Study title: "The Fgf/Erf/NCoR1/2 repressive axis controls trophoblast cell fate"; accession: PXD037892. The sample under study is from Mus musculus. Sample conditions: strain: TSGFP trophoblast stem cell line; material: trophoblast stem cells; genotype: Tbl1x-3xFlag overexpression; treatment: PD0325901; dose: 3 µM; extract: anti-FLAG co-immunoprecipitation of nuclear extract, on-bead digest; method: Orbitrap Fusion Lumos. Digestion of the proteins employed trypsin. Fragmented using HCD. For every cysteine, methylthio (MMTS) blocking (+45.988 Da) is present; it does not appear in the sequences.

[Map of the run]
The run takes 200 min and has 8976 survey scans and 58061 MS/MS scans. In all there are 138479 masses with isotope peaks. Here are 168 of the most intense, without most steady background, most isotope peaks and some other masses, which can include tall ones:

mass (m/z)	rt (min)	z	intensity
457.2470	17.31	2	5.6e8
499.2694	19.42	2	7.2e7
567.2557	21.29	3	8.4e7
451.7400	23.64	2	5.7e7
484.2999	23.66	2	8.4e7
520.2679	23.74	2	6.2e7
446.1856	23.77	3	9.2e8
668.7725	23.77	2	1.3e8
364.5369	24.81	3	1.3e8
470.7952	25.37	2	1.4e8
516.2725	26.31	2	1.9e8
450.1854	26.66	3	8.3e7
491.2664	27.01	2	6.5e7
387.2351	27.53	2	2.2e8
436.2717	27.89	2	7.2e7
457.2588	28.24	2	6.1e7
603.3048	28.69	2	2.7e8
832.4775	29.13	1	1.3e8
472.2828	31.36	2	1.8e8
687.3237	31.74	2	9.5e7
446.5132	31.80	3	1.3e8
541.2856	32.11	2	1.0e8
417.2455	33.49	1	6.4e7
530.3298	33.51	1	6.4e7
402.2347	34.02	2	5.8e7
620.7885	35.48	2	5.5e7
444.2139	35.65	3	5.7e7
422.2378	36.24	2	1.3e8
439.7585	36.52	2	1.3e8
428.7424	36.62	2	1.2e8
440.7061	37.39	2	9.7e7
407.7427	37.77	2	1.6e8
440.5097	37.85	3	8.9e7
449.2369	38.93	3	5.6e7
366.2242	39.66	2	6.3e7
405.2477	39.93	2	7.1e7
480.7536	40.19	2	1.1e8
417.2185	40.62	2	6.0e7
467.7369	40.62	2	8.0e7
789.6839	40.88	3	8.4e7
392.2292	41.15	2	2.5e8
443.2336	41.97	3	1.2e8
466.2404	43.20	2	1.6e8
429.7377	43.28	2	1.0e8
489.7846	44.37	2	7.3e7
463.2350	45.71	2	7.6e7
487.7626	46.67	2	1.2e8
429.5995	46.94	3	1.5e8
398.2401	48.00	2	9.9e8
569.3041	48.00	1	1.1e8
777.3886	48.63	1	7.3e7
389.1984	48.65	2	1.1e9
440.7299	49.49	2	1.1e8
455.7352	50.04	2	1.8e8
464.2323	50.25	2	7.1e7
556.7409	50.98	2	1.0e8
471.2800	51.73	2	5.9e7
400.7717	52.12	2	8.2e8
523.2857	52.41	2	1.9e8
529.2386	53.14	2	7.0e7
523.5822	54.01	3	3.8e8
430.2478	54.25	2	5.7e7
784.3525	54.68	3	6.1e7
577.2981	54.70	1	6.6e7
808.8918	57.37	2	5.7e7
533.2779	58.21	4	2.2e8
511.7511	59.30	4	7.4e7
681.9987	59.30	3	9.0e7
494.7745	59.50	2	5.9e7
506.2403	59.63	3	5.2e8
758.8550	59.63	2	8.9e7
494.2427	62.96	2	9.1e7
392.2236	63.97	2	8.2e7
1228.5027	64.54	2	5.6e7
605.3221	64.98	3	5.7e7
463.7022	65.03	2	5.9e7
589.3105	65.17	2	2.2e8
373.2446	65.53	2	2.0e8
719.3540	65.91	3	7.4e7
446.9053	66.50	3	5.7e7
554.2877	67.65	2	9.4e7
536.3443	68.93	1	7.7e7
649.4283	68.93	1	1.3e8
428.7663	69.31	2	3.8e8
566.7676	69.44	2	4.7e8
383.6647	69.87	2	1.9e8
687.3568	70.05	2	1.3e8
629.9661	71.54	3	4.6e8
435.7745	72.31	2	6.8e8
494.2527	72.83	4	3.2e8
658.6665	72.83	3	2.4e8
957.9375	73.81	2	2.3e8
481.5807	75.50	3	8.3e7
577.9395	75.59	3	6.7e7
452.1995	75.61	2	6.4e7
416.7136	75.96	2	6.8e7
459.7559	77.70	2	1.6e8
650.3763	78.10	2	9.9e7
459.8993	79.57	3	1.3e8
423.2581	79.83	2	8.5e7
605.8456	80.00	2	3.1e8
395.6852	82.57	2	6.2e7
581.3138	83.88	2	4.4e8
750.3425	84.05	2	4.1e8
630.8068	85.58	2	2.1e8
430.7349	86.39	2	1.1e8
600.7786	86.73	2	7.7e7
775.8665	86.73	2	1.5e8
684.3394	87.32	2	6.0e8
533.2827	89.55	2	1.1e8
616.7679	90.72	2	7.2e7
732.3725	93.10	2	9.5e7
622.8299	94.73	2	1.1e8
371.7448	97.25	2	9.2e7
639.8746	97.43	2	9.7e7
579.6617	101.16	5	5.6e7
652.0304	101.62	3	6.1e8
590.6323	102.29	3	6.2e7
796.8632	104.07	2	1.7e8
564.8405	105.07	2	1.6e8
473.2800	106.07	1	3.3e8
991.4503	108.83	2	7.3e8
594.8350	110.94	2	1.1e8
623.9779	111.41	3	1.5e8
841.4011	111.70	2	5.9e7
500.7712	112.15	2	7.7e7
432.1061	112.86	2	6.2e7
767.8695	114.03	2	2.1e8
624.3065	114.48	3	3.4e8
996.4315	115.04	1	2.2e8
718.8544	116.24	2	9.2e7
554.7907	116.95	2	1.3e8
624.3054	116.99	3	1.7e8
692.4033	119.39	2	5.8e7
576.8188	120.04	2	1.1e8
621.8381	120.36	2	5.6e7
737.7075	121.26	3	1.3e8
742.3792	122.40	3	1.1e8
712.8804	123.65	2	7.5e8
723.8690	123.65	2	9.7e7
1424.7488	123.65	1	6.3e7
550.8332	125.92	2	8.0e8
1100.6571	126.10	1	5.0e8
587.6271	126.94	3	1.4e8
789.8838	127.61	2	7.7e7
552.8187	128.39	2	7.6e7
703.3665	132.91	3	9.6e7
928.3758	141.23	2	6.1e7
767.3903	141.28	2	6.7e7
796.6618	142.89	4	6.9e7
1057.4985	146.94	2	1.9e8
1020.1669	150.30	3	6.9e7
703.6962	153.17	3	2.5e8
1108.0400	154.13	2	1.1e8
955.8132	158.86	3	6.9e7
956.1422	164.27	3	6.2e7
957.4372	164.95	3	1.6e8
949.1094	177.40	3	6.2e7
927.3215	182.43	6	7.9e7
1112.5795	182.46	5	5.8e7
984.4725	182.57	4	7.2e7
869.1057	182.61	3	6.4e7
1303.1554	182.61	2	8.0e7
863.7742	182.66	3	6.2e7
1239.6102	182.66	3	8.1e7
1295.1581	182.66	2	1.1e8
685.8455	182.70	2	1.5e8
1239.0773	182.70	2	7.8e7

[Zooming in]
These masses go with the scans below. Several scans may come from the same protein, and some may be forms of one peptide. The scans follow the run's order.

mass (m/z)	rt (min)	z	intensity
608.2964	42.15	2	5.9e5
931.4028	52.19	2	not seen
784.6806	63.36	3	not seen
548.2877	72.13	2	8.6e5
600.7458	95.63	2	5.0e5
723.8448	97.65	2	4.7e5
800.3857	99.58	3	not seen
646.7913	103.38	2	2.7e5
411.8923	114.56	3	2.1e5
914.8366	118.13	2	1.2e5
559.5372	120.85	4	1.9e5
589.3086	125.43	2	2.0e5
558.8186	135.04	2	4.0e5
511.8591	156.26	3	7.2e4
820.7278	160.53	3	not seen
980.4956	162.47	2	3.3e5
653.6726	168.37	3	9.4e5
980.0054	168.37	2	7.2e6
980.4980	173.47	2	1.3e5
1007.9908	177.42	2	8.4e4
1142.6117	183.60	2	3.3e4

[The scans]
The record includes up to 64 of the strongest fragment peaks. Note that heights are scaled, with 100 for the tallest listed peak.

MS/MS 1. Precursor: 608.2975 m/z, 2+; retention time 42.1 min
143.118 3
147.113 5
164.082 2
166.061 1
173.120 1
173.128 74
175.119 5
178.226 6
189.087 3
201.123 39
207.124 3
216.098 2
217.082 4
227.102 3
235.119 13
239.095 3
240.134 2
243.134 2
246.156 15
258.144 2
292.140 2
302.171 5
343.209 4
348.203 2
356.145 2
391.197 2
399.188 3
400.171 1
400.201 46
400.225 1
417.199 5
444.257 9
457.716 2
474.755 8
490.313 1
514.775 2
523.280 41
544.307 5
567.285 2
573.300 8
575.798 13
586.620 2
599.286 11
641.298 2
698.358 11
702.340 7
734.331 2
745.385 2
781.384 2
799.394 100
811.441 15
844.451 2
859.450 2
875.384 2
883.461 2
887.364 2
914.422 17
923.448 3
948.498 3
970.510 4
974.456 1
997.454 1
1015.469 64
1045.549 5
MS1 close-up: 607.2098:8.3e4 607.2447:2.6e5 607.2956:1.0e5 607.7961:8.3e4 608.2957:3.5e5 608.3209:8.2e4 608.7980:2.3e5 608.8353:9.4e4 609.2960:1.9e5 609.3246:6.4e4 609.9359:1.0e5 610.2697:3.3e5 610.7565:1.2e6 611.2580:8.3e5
Candidates, best first:
- TVTDPEETPAR, secure, 99%
From: Splicing regulator SDE2 (Sde2, Q8K1J5)
Identified fragments: 173.13: a2; 175.12: y1; 189.09: int(TD-CO); 201.12: b2; 217.08: int(TD); 227.10: int(PE); 246.16: y2; 302.17: b3; 343.21: y3; 356.15: int(PEE); 391.20: y7-H2O 2+; 399.19: b4-H2O; 400.20: y7 2+; 417.20: b4; 444.26: y4; 457.72: y8 2+; 573.30: y5; 599.29: prec-H2O 2+; 702.34: y6; 781.38: y7-H2O; 799.39: y7; 914.42: y8; 997.45: y9-H2O; 1015.47: y9
Probably mixed in: GIPHLVTHDAR [z=2] - 698.36: y6; 811.44: y7; 948.50: y8; 970.51: b9; 1045.55: y9

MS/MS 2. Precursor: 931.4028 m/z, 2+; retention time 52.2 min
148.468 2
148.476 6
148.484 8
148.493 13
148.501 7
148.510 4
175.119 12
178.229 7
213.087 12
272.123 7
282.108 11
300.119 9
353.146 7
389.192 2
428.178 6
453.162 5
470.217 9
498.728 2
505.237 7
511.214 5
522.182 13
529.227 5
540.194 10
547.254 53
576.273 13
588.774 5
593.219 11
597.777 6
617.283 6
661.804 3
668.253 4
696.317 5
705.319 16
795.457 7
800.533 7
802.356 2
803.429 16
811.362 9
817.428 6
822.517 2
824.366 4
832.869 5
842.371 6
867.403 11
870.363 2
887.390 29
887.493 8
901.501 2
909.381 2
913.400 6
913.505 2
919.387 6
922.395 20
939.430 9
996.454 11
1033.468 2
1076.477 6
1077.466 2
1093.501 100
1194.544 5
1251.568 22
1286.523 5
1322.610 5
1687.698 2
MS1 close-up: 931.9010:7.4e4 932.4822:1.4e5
Candidates, best first:
- [-17.0265]-QEPDSAGTPGPHEASQDR, secure, 99%
From: Zinc finger protein castor homolog 1 (Casz1, Q9CWL2)
Identified fragments: 175.12: y1; 213.09: a2; 282.11: int(PDS-H2O); 300.12: int(PDS); 389.19: int(PGPH); 428.18: int(PDSAG); 453.16: b4; 498.73: y9 2+; 505.24: y4; 522.18: b5-H2O; 529.23: int(PDSAGT); 540.19: b5; 547.25: y10 2+; 576.27: y5; 588.77: y11-H2O 2+; 593.22: b6-H2O; 597.78: y11 2+; 617.28: y12-H2O 2+; 661.80: y13 2+; 668.25: b7; 696.32: y14-H2O 2+; 705.32: y6; 802.36: y16-H2O 2+; 811.36: y16 2+; 824.37: y7-H2O; 842.37: y7; 922.40: prec-H2O 2+; 939.43: y8; 996.45: y9; 1076.48: y10-NH3; 1093.50: y10; 1194.54: y11; 1251.57: y12; 1286.52: b13; 1322.61: y13; 1687.70: b17

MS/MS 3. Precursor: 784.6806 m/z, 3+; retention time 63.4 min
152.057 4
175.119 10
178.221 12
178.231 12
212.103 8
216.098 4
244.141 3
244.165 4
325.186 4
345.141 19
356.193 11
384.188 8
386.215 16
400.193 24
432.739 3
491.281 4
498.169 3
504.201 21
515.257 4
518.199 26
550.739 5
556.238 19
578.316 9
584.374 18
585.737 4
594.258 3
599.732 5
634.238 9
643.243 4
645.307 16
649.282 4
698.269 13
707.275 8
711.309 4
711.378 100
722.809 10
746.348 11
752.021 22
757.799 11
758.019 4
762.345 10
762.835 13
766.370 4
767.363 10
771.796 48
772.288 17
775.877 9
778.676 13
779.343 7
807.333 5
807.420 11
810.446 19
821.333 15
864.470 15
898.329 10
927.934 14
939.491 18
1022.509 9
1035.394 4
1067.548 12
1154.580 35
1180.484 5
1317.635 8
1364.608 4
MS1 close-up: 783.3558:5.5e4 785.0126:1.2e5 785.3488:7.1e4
Candidates, best first:
- SRSS[+79.9663]PSTDHYSQEVPVEPNR, favoured, 80%
- SRS[+79.9663]SPSTDHYSQEVPVEPNR, outside chance, 15%
The fragments leave the site open.
From: Protein Shroom2 (Shroom2, A2ALU4)
Identified fragments, assuming the first: 175.12: y1; 212.10: int(PN); 216.10: int(SQ); 244.14: b2; 345.14: int(SQE); 356.19: y6 2+; 386.22: y3; 400.19: b4-H3PO4; 498.17: b4; 515.26: y4; 518.20: b9 2+; 550.74: b10-H3PO4 2+; 594.26: b11-H3PO4 2+; 599.73: b10 2+; 634.24: b11-H2O 2+; 643.24: b11 2+; 698.27: b12-H2O 2+; 707.28: b12 2+; 711.38: y6; 722.81: b13-H3PO4 2+; 752.02: prec-H3PO4 3+; 771.80: b13 2+; 778.68: prec-H2O 3+; 810.45: y7; 821.33: b14 2+; 898.33: b8; 927.93: y16 2+; 939.49: y8; 1035.39: b9; 1067.55: y9; 1154.58: y10; 1317.64: y11

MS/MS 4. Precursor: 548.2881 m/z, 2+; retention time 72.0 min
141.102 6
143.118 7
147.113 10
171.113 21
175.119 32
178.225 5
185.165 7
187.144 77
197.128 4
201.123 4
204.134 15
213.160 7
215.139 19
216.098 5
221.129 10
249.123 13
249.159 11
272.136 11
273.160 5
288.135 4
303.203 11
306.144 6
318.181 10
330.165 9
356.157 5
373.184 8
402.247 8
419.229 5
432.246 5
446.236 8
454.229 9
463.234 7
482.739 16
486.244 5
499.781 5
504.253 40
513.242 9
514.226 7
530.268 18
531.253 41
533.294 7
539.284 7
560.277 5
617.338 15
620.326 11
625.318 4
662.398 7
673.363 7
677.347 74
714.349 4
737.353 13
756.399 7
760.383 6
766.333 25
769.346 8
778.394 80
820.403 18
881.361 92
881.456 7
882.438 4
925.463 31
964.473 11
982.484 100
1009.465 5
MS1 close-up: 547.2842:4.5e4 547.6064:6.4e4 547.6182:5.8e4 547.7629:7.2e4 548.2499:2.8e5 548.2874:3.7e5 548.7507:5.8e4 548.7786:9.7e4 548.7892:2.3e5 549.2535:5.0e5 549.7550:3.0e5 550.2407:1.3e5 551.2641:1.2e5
Candidates, best first:
- IGFTGSTEVGK, secure, 99%
From: Cytosolic 10-formyltetrahydrofolate dehydrogenase (Aldh1l1, Q8R0Y6)
Identified fragments: 143.12: a2; 147.11: y1; 171.11: b2; 204.13: y2; 221.13: int(FT-CO); 249.12: int(FT); 288.14: int(GFT-H2O); 303.20: y3; 306.14: int(GFT); 318.18: b3; 419.23: b4; 432.25: y4; 454.23: y9-H2O 2+; 463.23: y9 2+; 482.74: y10-H2O 2+; 533.29: y5; 539.28: prec-H2O 2+; 620.33: y6; 677.35: y7; 760.38: y8-H2O; 778.39: y8; 925.46: y9; 964.47: y10-H2O; 982.48: y10
Probably mixed in: TLDCSQGAVR [z=2] - 175.12: y1; 215.14: b2; 330.17: b3; 402.25: y4; 617.34: y6; 766.33: y7; 881.36: y8

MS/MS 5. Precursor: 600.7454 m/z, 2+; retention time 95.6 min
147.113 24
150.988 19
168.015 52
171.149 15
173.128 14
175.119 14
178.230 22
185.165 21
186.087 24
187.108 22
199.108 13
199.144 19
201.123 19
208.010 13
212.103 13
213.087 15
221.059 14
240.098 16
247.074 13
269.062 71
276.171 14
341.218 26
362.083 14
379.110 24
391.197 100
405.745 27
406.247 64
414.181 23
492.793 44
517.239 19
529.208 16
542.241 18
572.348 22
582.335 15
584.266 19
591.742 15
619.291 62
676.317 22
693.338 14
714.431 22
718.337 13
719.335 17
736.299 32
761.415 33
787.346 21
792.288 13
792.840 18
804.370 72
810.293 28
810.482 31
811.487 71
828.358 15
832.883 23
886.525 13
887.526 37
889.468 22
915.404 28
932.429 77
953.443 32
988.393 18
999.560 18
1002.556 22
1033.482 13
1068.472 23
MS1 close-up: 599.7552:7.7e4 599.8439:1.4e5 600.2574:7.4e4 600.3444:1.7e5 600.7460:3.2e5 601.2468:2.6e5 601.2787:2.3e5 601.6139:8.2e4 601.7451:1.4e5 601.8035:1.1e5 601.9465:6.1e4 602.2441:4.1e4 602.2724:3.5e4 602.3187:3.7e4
Candidates, best first:
- KFDPMGQQTC, secure, 99%
From: H/ACA ribonucleoprotein complex subunit 3 (Nop10, Q9CQS2)
Identified fragments: 168.02: y1; 269.06: y2; 276.17: b2; 379.11: y3-H2O; 391.20: b3; 414.18: int(PMGQ); 517.24: b9 2+; 542.24: int(PMGQQ); 591.74: prec-H2O 2+; 619.29: b5; 676.32: b6; 787.35: b7-NH3; 792.29: y7-H2O; 804.37: b7; 810.29: y7; 915.40: b8-NH3; 932.43: b8; 1033.48: b9

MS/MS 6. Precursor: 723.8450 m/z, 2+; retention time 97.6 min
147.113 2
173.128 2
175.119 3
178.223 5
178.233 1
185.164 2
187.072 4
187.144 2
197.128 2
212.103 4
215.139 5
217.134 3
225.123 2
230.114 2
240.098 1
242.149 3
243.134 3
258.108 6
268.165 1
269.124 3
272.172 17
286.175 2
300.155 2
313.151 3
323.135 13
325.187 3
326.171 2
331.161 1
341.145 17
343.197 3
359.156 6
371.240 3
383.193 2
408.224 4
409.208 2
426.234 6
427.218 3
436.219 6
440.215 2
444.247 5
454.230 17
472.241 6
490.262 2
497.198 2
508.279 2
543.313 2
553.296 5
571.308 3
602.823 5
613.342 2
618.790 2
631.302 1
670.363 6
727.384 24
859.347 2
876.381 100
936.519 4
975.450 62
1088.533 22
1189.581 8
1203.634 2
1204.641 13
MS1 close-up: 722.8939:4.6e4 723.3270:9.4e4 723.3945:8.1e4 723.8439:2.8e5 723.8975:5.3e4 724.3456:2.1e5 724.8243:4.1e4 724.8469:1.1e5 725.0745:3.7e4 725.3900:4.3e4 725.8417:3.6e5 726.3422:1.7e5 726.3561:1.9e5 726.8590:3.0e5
Candidates, best first:
- EGATLVCGGNQVPR, secure, 99%
From: Cytosolic 10-formyltetrahydrofolate dehydrogenase (Aldh1l1, Q8R0Y6)
Identified fragments: 175.12: y1; 187.07: b2; 187.14: int(TL-CO); 197.13: int(VP); 215.14: int(TL); 230.11: a3; 240.10: b3-H2O; 258.11: b3; 268.17: int(ATL-H2O); 272.17: y2; 286.18: int(ATL); 325.19: int(QVP); 331.16: a4; 341.15: b4-H2O; 343.20: int(GATL); 359.16: b4; 371.24: y3; 444.25: a5; 454.23: b5-H2O; 472.24: b5; 543.31: a6; 553.30: b6-H2O; 571.31: b6; 613.34: y5; 670.36: y6; 727.38: y7; 859.35: y8-NH3; 876.38: y8; 975.45: y9; 1088.53: y10; 1189.58: y11

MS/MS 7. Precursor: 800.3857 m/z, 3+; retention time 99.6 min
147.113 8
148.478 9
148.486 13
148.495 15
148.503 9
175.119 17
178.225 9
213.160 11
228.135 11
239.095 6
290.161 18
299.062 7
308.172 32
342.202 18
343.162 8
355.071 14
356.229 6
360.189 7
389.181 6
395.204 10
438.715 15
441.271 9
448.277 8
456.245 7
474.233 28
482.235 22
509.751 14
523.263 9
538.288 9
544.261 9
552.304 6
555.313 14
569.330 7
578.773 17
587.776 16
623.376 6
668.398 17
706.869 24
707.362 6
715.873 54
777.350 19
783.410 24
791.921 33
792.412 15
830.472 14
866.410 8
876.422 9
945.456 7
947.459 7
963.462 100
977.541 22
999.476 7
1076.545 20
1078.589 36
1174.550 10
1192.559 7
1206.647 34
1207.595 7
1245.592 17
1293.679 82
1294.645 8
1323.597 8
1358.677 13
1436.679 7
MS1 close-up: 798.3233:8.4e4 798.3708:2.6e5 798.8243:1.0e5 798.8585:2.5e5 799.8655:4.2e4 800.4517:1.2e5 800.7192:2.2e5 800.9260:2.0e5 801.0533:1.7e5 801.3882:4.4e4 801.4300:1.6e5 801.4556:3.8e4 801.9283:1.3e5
Candidates, best first:
- PHAGSTPEVAASSMLPSSEDTLSK, probable, 90%
From: Zinc finger protein castor homolog 1 (Casz1, Q9CWL2)
Identified fragments: 147.11: y1; 343.16: int(GSTP); 389.18: b8 2+; 438.72: b9 2+; 448.28: y4; 474.23: b10 2+; 482.24: y9 2+; 509.75: b11 2+; 544.26: b12-H2O 2+; 587.78: b13-H2O 2+; 777.35: b8; 866.41: y8; 876.42: b9; 945.46: y9-H2O; 947.46: b10; 963.46: y9; 1076.55: y10; 1174.55: b13-H2O; 1192.56: b13; 1207.60: y11; 1323.60: b14; 1436.68: b15

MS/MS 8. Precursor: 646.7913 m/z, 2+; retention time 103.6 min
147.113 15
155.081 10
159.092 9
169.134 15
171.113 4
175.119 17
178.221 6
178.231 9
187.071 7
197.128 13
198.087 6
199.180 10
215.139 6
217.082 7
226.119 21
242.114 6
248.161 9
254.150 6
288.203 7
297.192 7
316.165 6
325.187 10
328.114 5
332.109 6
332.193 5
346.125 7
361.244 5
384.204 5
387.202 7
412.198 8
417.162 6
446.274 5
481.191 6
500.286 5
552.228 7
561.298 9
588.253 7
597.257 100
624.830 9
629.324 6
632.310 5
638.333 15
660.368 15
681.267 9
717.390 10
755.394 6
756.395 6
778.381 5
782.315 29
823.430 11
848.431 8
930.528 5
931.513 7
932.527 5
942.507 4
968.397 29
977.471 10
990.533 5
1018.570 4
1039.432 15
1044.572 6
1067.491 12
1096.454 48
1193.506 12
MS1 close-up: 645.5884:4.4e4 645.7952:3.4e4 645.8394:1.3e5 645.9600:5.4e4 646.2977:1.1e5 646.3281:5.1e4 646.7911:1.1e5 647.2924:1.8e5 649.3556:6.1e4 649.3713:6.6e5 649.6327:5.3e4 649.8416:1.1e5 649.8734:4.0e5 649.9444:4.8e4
Candidates, best first:
- VPGAWTEACGQK, secure, 99%
From: Cytosolic 10-formyltetrahydrofolate dehydrogenase (Aldh1l1, Q8R0Y6)
Identified fragments: 147.11: y1; 155.08: int(PG); 159.09: Imm-W; 169.13: a2; 197.13: b2; 226.12: int(PGA); 254.15: b3; 297.19: a4; 325.19: b4; 332.19: y3; 412.20: int(PGAW); 481.19: y4; 552.23: y5; 588.25: y11-H2O 2+; 597.26: y11 2+; 681.27: y6; 782.32: y7; 968.40: y8; 1039.43: y9; 1096.45: y10; 1193.51: y11

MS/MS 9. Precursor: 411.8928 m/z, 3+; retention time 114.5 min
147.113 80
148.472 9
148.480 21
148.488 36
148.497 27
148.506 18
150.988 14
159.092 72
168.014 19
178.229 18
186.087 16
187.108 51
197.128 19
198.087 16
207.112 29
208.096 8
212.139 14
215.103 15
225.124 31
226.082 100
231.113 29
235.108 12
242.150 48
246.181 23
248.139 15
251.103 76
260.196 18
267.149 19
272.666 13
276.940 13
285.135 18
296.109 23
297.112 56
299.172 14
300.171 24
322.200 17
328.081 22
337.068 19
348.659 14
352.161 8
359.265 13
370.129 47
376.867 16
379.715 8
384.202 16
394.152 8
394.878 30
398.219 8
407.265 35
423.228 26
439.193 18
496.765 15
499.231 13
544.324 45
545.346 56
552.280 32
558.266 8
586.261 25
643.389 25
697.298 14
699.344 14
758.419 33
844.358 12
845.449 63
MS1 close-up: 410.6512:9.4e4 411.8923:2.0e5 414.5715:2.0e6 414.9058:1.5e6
Candidates, best first:
- LQFSDVHFLK, secure, 99%
From: Protein Shroom2 (Shroom2, A2ALU4)
Identified fragments: 147.11: y1; 225.12: b2-NH3; 242.15: b2; 260.20: y2; 272.67: y4 2+; 322.20: y5 2+; 352.16: int(DVH); 379.72: y6 2+; 384.20: int(VHF); 398.22: int(HFL); 407.27: y3; 423.23: y7 2+; 439.19: int(SDVH); 496.77: y8 2+; 499.23: int(DVHF); 544.32: y4; 552.28: y9-NH3 2+; 643.39: y5; 758.42: y6; 845.45: y7

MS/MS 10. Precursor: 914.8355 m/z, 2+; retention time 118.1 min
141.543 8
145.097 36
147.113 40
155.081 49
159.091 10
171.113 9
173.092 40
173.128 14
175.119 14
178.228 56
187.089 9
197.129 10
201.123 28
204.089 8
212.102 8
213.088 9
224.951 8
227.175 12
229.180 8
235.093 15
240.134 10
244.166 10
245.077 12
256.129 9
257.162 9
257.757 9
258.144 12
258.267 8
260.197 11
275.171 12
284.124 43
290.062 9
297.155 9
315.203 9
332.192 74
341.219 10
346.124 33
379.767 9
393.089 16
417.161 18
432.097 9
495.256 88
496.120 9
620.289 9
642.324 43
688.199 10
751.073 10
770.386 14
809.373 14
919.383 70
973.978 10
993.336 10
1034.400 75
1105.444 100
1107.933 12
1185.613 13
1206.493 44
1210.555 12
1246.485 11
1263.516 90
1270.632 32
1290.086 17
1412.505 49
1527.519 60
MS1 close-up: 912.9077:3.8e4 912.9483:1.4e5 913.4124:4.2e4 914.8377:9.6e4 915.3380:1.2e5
Candidates, best first:
- ATEDCGTADCQFYGQK, secure, 99%
From: Zinc finger protein castor homolog 1 (Casz1, Q9CWL2)
Identified fragments: 145.10: a2; 147.11: y1; 155.08: b2-H2O; 173.09: b2; 245.08: int(ED); 257.16: y2-H2O; 258.14: y2-NH3; 275.17: y2; 284.12: b3-H2O; 332.19: y3; 346.12: int(TED); 393.09: int(DCQ); 417.16: b4; 495.26: y4; 642.32: y5; 770.39: y6; 919.38: y7; 1034.40: y8; 1105.44: y9; 1206.49: y10; 1246.49: y11-NH3; 1263.52: y11; 1412.51: y12; 1527.52: y13

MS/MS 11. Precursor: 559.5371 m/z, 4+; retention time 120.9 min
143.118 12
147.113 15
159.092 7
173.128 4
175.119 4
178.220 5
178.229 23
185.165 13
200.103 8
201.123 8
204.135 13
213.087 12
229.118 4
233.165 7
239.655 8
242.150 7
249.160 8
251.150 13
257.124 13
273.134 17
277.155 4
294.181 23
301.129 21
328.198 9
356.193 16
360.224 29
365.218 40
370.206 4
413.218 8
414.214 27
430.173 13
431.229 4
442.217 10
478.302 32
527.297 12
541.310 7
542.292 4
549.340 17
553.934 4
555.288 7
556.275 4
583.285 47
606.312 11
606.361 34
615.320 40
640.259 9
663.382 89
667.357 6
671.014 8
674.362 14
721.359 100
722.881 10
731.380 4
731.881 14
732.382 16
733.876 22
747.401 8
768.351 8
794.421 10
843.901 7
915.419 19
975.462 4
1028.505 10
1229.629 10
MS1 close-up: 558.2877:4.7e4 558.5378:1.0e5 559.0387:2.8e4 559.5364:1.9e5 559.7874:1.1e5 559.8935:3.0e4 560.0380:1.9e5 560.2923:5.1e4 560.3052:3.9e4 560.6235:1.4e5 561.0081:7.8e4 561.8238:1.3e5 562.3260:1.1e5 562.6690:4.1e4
Candidates, best first:
- YLHLFKPGEGSPDMGGAIAFK, secure, 99%
From: Zinc finger protein castor homolog 1 (Casz1, Q9CWL2)
Identified fragments: 147.11: y1; 213.09: int(PD); 239.66: y4 2+; 242.15: int(GAI); 249.16: a2; 251.15: int(LH); 277.16: b2; 294.18: y2; 365.22: y3; 414.21: b3; 478.30: y4; 527.30: b4; 549.34: y5; 606.31: b11-H2O 2+; 606.36: y6; 615.32: b11 2+; 663.38: y7; 674.36: b5; 721.36: b13 2+; 794.42: y8; 843.90: b16 2+; 1229.63: b11

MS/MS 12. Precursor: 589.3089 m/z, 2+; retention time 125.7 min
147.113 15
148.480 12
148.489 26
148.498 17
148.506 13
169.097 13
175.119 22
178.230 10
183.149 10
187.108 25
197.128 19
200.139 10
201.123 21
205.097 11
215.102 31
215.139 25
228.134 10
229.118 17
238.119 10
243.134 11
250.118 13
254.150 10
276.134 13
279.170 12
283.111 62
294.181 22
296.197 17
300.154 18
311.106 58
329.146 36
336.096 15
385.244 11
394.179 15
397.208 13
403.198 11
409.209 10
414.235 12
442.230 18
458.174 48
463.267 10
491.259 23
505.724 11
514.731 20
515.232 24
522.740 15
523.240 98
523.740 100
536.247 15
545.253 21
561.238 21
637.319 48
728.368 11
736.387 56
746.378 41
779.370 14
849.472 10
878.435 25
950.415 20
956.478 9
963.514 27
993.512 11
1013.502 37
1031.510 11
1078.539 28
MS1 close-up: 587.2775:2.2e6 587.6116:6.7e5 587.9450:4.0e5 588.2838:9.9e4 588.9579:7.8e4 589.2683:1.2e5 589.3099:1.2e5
Candidates, best first:
- VDNLVLDDFK, secure, 99%
From: Zinc finger protein castor homolog 1 (Casz1, Q9CWL2)
Identified fragments: 147.11: y1; 187.11: a2; 215.10: b2; 294.18: y2; 329.15: b3; 409.21: y3; 414.24: a4; 442.23: b4; 637.32: y5; 736.39: y6; 849.47: y7; 963.51: y8; 1013.50: b9-H2O; 1031.51: b9; 1078.54: y9

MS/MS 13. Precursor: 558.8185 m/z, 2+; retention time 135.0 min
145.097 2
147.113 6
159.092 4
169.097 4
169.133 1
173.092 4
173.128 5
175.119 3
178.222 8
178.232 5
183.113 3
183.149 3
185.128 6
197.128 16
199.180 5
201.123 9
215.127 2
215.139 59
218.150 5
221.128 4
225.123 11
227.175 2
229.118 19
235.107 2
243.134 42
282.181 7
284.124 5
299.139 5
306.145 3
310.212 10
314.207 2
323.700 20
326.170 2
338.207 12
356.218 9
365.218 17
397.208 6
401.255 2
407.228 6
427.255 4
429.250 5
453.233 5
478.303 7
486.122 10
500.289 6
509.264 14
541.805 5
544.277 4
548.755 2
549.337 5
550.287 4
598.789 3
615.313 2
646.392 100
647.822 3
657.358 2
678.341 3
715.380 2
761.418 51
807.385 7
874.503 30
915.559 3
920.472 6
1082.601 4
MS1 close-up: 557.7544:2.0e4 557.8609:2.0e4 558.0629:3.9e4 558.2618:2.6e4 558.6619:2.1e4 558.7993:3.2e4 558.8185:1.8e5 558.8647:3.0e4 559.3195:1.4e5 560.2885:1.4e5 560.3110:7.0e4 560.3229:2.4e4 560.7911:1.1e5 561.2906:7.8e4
Candidates, best first:
- ELIDPALFAK, secure, 99%
From: Splicing regulator SDE2 (Sde2, Q8K1J5)
Identified fragments: 147.11: y1; 169.10: int(PA); 185.13: int(AL); 199.18: int(LI-CO); 201.12: y2-NH3; 215.14: a2; 218.15: y2; 225.12: b2-H2O; 227.18: int(LI); 229.12: int(ID); 243.13: b2; 282.18: int(PAL); 284.12: int(DPA); 323.70: y6 2+; 326.17: int(IDP); 338.21: b3-H2O; 356.22: b3; 365.22: y3; 397.21: int(IDPA); 429.25: int(PALF); 453.23: b4-H2O; 478.30: y4; 500.29: int(PALFA); 549.34: y5; 550.29: b5-H2O; 646.39: y6; 761.42: y7; 874.50: y8

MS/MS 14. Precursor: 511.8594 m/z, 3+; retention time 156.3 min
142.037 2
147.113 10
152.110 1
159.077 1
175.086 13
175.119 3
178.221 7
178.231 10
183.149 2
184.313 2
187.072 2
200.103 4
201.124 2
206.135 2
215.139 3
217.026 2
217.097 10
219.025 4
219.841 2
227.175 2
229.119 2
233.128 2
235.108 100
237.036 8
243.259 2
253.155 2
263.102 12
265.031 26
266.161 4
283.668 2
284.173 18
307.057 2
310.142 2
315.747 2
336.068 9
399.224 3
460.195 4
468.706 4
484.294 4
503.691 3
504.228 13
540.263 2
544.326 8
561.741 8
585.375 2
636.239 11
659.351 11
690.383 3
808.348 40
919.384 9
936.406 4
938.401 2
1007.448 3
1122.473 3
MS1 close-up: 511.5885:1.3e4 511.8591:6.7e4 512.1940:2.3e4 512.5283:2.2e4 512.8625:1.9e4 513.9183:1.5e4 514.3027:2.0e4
Candidates, best first:
- DFCDAQCDFLHK, secure, 99%
From: Zinc finger protein castor homolog 1 (Casz1, Q9CWL2)
Identified fragments: 147.11: y1; 159.08: int(DA-CO); 187.07: int(DA); 200.10: int(AQ); 235.11: a2; 237.04: int(CD-CO); 263.10: b2; 265.03: int(CD); 266.16: y2-H2O; 284.17: y2; 336.07: int(CDA); 460.20: y7-NH3 2+; 468.71: y7 2+; 504.23: y8 2+; 544.33: y4; 561.74: y9 2+; 636.24: y10 2+; 659.35: y5; 808.35: y6; 919.38: y7-NH3; 936.41: y7; 1007.45: y8; 1122.47: y9

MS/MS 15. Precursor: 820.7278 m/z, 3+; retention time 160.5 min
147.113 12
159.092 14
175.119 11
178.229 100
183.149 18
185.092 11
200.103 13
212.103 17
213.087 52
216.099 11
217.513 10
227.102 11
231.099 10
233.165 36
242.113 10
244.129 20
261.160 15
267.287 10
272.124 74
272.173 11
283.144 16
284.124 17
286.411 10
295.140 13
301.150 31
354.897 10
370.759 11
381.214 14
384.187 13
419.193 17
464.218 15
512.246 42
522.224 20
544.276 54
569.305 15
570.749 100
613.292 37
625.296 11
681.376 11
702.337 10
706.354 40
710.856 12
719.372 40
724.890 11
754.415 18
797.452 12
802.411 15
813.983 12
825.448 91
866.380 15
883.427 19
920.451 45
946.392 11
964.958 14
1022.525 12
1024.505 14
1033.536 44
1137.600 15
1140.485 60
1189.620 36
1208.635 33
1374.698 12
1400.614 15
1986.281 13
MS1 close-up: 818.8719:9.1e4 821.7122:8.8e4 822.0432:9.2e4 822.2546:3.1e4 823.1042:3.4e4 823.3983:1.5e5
Candidates, best first:
- DGVFLYFEDNAGVIVN[+0.9840]NKGEMK, probable, 95%
From: Large ribosomal subunit protein uL14 (Rpl23, P62830)
Identified fragments: 147.11: y1; 244.13: a3; 272.12: b3; 419.19: b4; 464.22: y4; 706.35: y6; 883.43: y16 2+; 920.45: y8; 964.96: y17 2+; 1033.54: y9; 1189.62: y11; 1374.70: y13

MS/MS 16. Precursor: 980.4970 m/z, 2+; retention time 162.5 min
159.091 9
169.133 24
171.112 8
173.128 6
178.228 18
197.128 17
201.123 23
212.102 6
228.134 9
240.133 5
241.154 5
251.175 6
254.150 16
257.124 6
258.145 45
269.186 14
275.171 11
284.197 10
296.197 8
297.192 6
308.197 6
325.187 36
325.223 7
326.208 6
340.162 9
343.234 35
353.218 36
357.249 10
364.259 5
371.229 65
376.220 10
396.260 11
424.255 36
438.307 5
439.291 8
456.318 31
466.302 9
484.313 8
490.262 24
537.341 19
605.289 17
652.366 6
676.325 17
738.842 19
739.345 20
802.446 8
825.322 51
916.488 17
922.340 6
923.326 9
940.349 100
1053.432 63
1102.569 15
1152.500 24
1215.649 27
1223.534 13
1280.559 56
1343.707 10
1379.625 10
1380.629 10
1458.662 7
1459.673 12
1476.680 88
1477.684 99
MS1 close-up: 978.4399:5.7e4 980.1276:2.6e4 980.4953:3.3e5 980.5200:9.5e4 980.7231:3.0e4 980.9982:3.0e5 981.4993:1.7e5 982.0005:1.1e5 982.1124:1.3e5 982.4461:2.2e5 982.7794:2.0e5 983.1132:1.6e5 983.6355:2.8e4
Candidates, best first:
- ISLGLPVGAVIN[+0.9840]CADNTGAK, secure, 99%
From: Large ribosomal subunit protein uL14 (Rpl23, P62830)
Identified fragments: 169.13: int(PV-CO); 171.11: int(LG); 173.13: a2; 197.13: int(PV); 201.12: b2; 228.13: int(VGA); 254.15: int(PVG); 258.15: y3-NH3; 275.17: y3; 284.20: int(LGL); 296.20: b3-H2O; 325.19: int(PVGA); 343.23: a4; 353.22: b4-H2O; 371.23: b4; 376.22: y4; 424.26: int(PVGAV); 456.32: a5; 466.30: b5-H2O; 484.31: b5; 490.26: y5; 537.34: int(PVGAVI); 605.29: y6; 676.33: y7; 738.84: y15 2+; 739.35: y15 2+ M+1; 825.32: y8; 922.34: y9-H2O; 923.33: y9-NH3; 940.35: y9; 1053.43: y10; 1152.50: y11; 1223.53: y12; 1280.56: y13; 1379.63: y14; 1380.63: y14 M+1; 1458.66: y15-H2O; 1459.67: y15-H2O M+1; 1476.68: y15; 1477.68: y15 M+1

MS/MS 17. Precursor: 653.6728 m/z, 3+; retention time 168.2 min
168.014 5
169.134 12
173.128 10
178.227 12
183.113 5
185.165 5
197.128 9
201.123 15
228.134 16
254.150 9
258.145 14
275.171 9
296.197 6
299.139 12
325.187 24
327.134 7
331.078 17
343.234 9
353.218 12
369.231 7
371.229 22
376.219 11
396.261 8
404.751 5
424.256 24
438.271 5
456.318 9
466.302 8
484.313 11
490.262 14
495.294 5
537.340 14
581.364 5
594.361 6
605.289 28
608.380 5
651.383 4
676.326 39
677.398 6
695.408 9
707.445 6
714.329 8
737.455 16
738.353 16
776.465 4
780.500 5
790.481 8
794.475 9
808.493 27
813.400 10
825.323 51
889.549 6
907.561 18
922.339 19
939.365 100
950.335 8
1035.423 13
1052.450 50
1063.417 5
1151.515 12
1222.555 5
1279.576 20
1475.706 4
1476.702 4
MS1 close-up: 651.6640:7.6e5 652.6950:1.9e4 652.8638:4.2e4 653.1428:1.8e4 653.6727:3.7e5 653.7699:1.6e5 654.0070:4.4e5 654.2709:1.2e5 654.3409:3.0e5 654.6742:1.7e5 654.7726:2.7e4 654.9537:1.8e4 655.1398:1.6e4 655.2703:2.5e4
Relative to scan 16, the neutral mass is about 0.98 Da lighter. Recurring here: that scan's b4, b5, y3, y4, y5, y6, y7 and y8. Shifted by that mass: that scan's y9 to 939.37, y10 to 1052.45, y11 to 1151.52, y12 to 1222.56, y13 to 1279.58.
Candidates, best first:
- ISLGLPVGAVINCADNTGAK, secure, 99%
From: Large ribosomal subunit protein uL14 (Rpl23, P62830)
Identified fragments: 169.13: int(PV-CO); 173.13: a2; 183.11: b2-H2O; 197.13: int(PV); 201.12: b2; 228.13: int(IN); 254.15: int(PVG); 258.15: y3-NH3; 275.17: y3; 296.20: b3-H2O; 325.19: int(PVGA); 343.23: a4; 353.22: b4-H2O; 371.23: b4; 376.22: y4; 424.26: int(PVGAV); 456.32: a5; 466.30: b5-H2O; 484.31: b5; 490.26: y5; 537.34: int(PVGAVI); 581.36: b6; 605.29: y6; 676.33: y7; 737.46: b8; 738.35: y15 2+; 780.50: a9; 790.48: b9-H2O; 808.49: b9; 825.32: y8; 889.55: b10-H2O; 907.56: b10; 922.34: y9-NH3; 939.37: y9; 1035.42: y10-NH3; 1052.45: y10; 1151.52: y11; 1222.56: y12; 1279.58: y13; 1475.71: y15; 1476.70: y15 M+1

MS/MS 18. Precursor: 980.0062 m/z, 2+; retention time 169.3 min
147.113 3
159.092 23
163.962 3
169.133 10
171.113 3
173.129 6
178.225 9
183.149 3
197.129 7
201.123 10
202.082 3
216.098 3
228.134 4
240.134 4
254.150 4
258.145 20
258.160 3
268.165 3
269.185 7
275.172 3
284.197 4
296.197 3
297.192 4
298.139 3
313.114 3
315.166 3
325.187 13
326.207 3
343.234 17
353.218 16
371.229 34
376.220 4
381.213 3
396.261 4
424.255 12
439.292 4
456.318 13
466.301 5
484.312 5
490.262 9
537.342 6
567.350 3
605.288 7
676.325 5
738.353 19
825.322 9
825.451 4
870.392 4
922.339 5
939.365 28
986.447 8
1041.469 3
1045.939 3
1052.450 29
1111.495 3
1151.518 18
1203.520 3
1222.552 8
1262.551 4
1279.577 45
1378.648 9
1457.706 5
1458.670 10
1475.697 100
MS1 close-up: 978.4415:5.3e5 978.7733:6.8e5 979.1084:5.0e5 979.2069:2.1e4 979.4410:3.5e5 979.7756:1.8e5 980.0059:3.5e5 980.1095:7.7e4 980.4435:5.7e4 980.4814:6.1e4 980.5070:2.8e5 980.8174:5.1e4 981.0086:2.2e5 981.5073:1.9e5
The same neutral mass as scan 17, in a different charge state. Shared peaks include that scan's y8, y9, y10, y11, y12, y13, y15 and y15 2+.
Candidates, best first:
- ISLGLPVGAVINCADNTGAK, secure, 98%
From: Large ribosomal subunit protein uL14 (Rpl23, P62830)
Identified fragments: 147.11: y1; 169.13: int(PV-CO); 171.11: int(LG); 173.13: a2; 197.13: int(PV); 201.12: b2; 216.10: int(NT); 228.13: int(IN); 254.15: int(PVG); 258.15: y3-NH3; 268.17: int(GLP); 275.17: y3; 284.20: int(LGL); 296.20: b3-H2O; 325.19: int(PVGA); 343.23: a4; 353.22: b4-H2O; 371.23: b4; 376.22: y4; 424.26: int(PVGAV); 456.32: a5; 466.30: b5-H2O; 484.31: b5; 490.26: y5; 537.34: int(PVGAVI); 605.29: y6; 676.33: y7; 738.35: y15 2+; 825.32: y8; 922.34: y9-NH3; 939.37: y9; 1052.45: y10; 1151.52: y11; 1222.55: y12; 1262.55: y13-NH3; 1279.58: y13; 1378.65: y14; 1458.67: y15-NH3; 1475.70: y15

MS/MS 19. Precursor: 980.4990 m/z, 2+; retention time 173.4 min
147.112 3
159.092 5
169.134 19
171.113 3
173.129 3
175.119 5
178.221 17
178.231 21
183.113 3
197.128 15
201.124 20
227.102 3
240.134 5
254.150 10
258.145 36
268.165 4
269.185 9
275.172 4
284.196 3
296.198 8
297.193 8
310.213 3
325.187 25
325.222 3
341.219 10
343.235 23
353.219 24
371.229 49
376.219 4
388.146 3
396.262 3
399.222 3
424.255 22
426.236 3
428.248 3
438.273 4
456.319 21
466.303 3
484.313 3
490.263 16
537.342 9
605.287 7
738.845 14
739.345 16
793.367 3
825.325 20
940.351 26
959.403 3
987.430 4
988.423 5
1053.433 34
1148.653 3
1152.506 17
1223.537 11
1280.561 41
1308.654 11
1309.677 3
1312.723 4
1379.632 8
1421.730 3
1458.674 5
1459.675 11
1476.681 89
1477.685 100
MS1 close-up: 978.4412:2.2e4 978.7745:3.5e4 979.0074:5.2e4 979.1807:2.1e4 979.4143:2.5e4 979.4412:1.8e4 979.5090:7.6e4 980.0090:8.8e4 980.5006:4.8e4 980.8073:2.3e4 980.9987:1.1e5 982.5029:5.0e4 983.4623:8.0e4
The same precursor as scan 16, but 11 min later. Shared peaks include scan 16's y9, y10, y11, y12, y13, y14, y15 and y15 2+.
Candidates, best first:
- ISLGLPVGAVIN[+0.9840]CADNTGAK, secure, 98%
From: Large ribosomal subunit protein uL14 (Rpl23, P62830)
Identified fragments: 147.11: y1; 169.13: int(PV-CO); 171.11: int(LG); 173.13: a2; 183.11: b2-H2O; 197.13: int(PV); 201.12: b2; 254.15: int(PVG); 258.15: y3-NH3; 268.17: int(GLP); 275.17: y3; 284.20: int(LGL); 296.20: b3-H2O; 310.21: int(LPV); 325.19: int(PVGA); 341.22: int(GAVI); 343.24: a4; 353.22: b4-H2O; 371.23: b4; 376.22: y4; 388.15: int(DNTG); 399.22: int(AVIN[+0.9840]); 424.26: int(PVGAV); 456.32: a5; 466.30: b5-H2O; 484.31: b5; 490.26: y5; 537.34: int(PVGAVI); 605.29: y6; 738.85: y15 2+; 739.35: y15 2+ M+1; 825.33: y8; 940.35: y9; 1053.43: y10; 1152.51: y11; 1223.54: y12; 1280.56: y13; 1379.63: y14; 1458.67: y15-H2O; 1476.68: y15; 1477.69: y15 M+1

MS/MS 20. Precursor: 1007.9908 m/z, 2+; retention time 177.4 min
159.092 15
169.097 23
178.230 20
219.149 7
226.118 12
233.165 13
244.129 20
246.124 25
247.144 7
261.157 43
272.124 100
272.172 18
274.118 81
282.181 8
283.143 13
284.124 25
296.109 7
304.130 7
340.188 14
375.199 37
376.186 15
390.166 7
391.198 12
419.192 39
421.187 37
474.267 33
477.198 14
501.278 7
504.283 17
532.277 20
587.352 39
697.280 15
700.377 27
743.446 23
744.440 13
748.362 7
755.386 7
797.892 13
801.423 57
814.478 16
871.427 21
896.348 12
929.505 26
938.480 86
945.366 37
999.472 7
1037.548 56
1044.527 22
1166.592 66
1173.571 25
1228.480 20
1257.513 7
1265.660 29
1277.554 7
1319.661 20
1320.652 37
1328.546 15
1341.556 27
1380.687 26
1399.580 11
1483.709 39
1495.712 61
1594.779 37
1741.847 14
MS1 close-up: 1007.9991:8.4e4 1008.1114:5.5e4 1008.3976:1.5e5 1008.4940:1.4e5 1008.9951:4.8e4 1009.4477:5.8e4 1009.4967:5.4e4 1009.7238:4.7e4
Against scan 15, this peptide measures about 445.19 Da lighter. The peaks in common include that scan's b3 and b4. Shifted by that mass: that scan's y6 to 261.16 (y2 here), y13 to 929.51 (y9 here).
Candidates, best first:
- DGVFLYFEDN[+0.9840]AGVIVNNK, secure, 99%
From: Large ribosomal subunit protein uL14 (Rpl23, P62830)
Identified fragments: 244.13: a3; 261.16: y2; 272.12: b3; 375.20: y3; 391.20: a4; 419.19: b4; 474.27: y4; 504.28: a5; 532.28: b5; 587.35: y5; 743.45: y7; 814.48: y8; 929.51: y9; 999.47: prec-NH3 2+; 1044.53: y10; 1173.57: y11; 1320.65: y12; 1483.71: y13

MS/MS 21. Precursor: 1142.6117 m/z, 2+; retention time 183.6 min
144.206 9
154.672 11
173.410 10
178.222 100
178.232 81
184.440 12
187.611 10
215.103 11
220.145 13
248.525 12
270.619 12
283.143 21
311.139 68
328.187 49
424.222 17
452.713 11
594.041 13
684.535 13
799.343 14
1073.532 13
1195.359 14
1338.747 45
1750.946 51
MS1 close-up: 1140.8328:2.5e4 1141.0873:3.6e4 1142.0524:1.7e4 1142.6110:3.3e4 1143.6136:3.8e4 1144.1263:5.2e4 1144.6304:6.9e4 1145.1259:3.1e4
Candidates, best first: no confident match

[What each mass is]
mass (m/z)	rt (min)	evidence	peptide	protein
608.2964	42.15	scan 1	TVTDPEETPAR	Sde2
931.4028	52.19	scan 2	[-17.0265]-QEPDSAGTPGPHEASQDR	Casz1
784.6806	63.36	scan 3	SRSS[+79.9663]PSTDHYSQEVPVEPNR (site uncertain)	Shroom2
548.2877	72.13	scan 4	IGFTGSTEVGK	Aldh1l1
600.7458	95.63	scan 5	KFDPMGQQTC	Nop10
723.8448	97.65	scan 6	EGATLVCGGNQVPR	Aldh1l1
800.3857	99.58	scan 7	PHAGSTPEVAASSMLPSSEDTLSK	Casz1
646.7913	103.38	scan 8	VPGAWTEACGQK	Aldh1l1
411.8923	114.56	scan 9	LQFSDVHFLK	Shroom2
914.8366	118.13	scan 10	ATEDCGTADCQFYGQK	Casz1
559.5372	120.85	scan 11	YLHLFKPGEGSPDMGGAIAFK	Casz1
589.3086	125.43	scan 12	VDNLVLDDFK	Casz1
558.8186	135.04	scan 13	ELIDPALFAK	Sde2
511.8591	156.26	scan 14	DFCDAQCDFLHK	Casz1
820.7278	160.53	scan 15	DGVFLYFEDNAGVIVN[+0.9840]NKGEMK	Rpl23
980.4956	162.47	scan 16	ISLGLPVGAVIN[+0.9840]CADNTGAK	Rpl23
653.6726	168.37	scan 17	ISLGLPVGAVINCADNTGAK	Rpl23
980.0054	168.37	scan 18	ISLGLPVGAVINCADNTGAK	Rpl23
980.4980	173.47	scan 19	ISLGLPVGAVIN[+0.9840]CADNTGAK	Rpl23
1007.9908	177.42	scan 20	DGVFLYFEDN[+0.9840]AGVIVNNK	Rpl23
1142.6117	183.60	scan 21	unlabelled	-

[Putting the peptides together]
- Scans 1 and 13: 2 peptides of Splicing regulator SDE2 (Sde2, Q8K1J5). These scans cover residues 317-327 and 432-441 of its 448 residues.
- Scans 2, 7, 10, 11, 12 and 14: 6 peptides of Zinc finger protein castor homolog 1 (Casz1, Q9CWL2). These scans cover residues 208-231, 345-365, 590-605, 912-929, 1017-1028 and 1484-1493 of its 1761 residues.
- Scans 3 and 9: 2 peptides of Protein Shroom2 (Shroom2, A2ALU4). These scans cover residues 419-428 and 957-976 of its 1481 residues.
- Scans 4, 6 and 8: 3 peptides of Cytosolic 10-formyltetrahydrofolate dehydrogenase (Aldh1l1, Q8R0Y6). These scans cover residues 230-241, 646-656 and 768-781 of its 902 residues.
- Scans 15, 16, 17, 18, 19 and 20: 3 peptides of Large ribosomal subunit protein uL14 (Rpl23, P62830). These scans cover residues 16-35 and 92-113 of its 140 residues.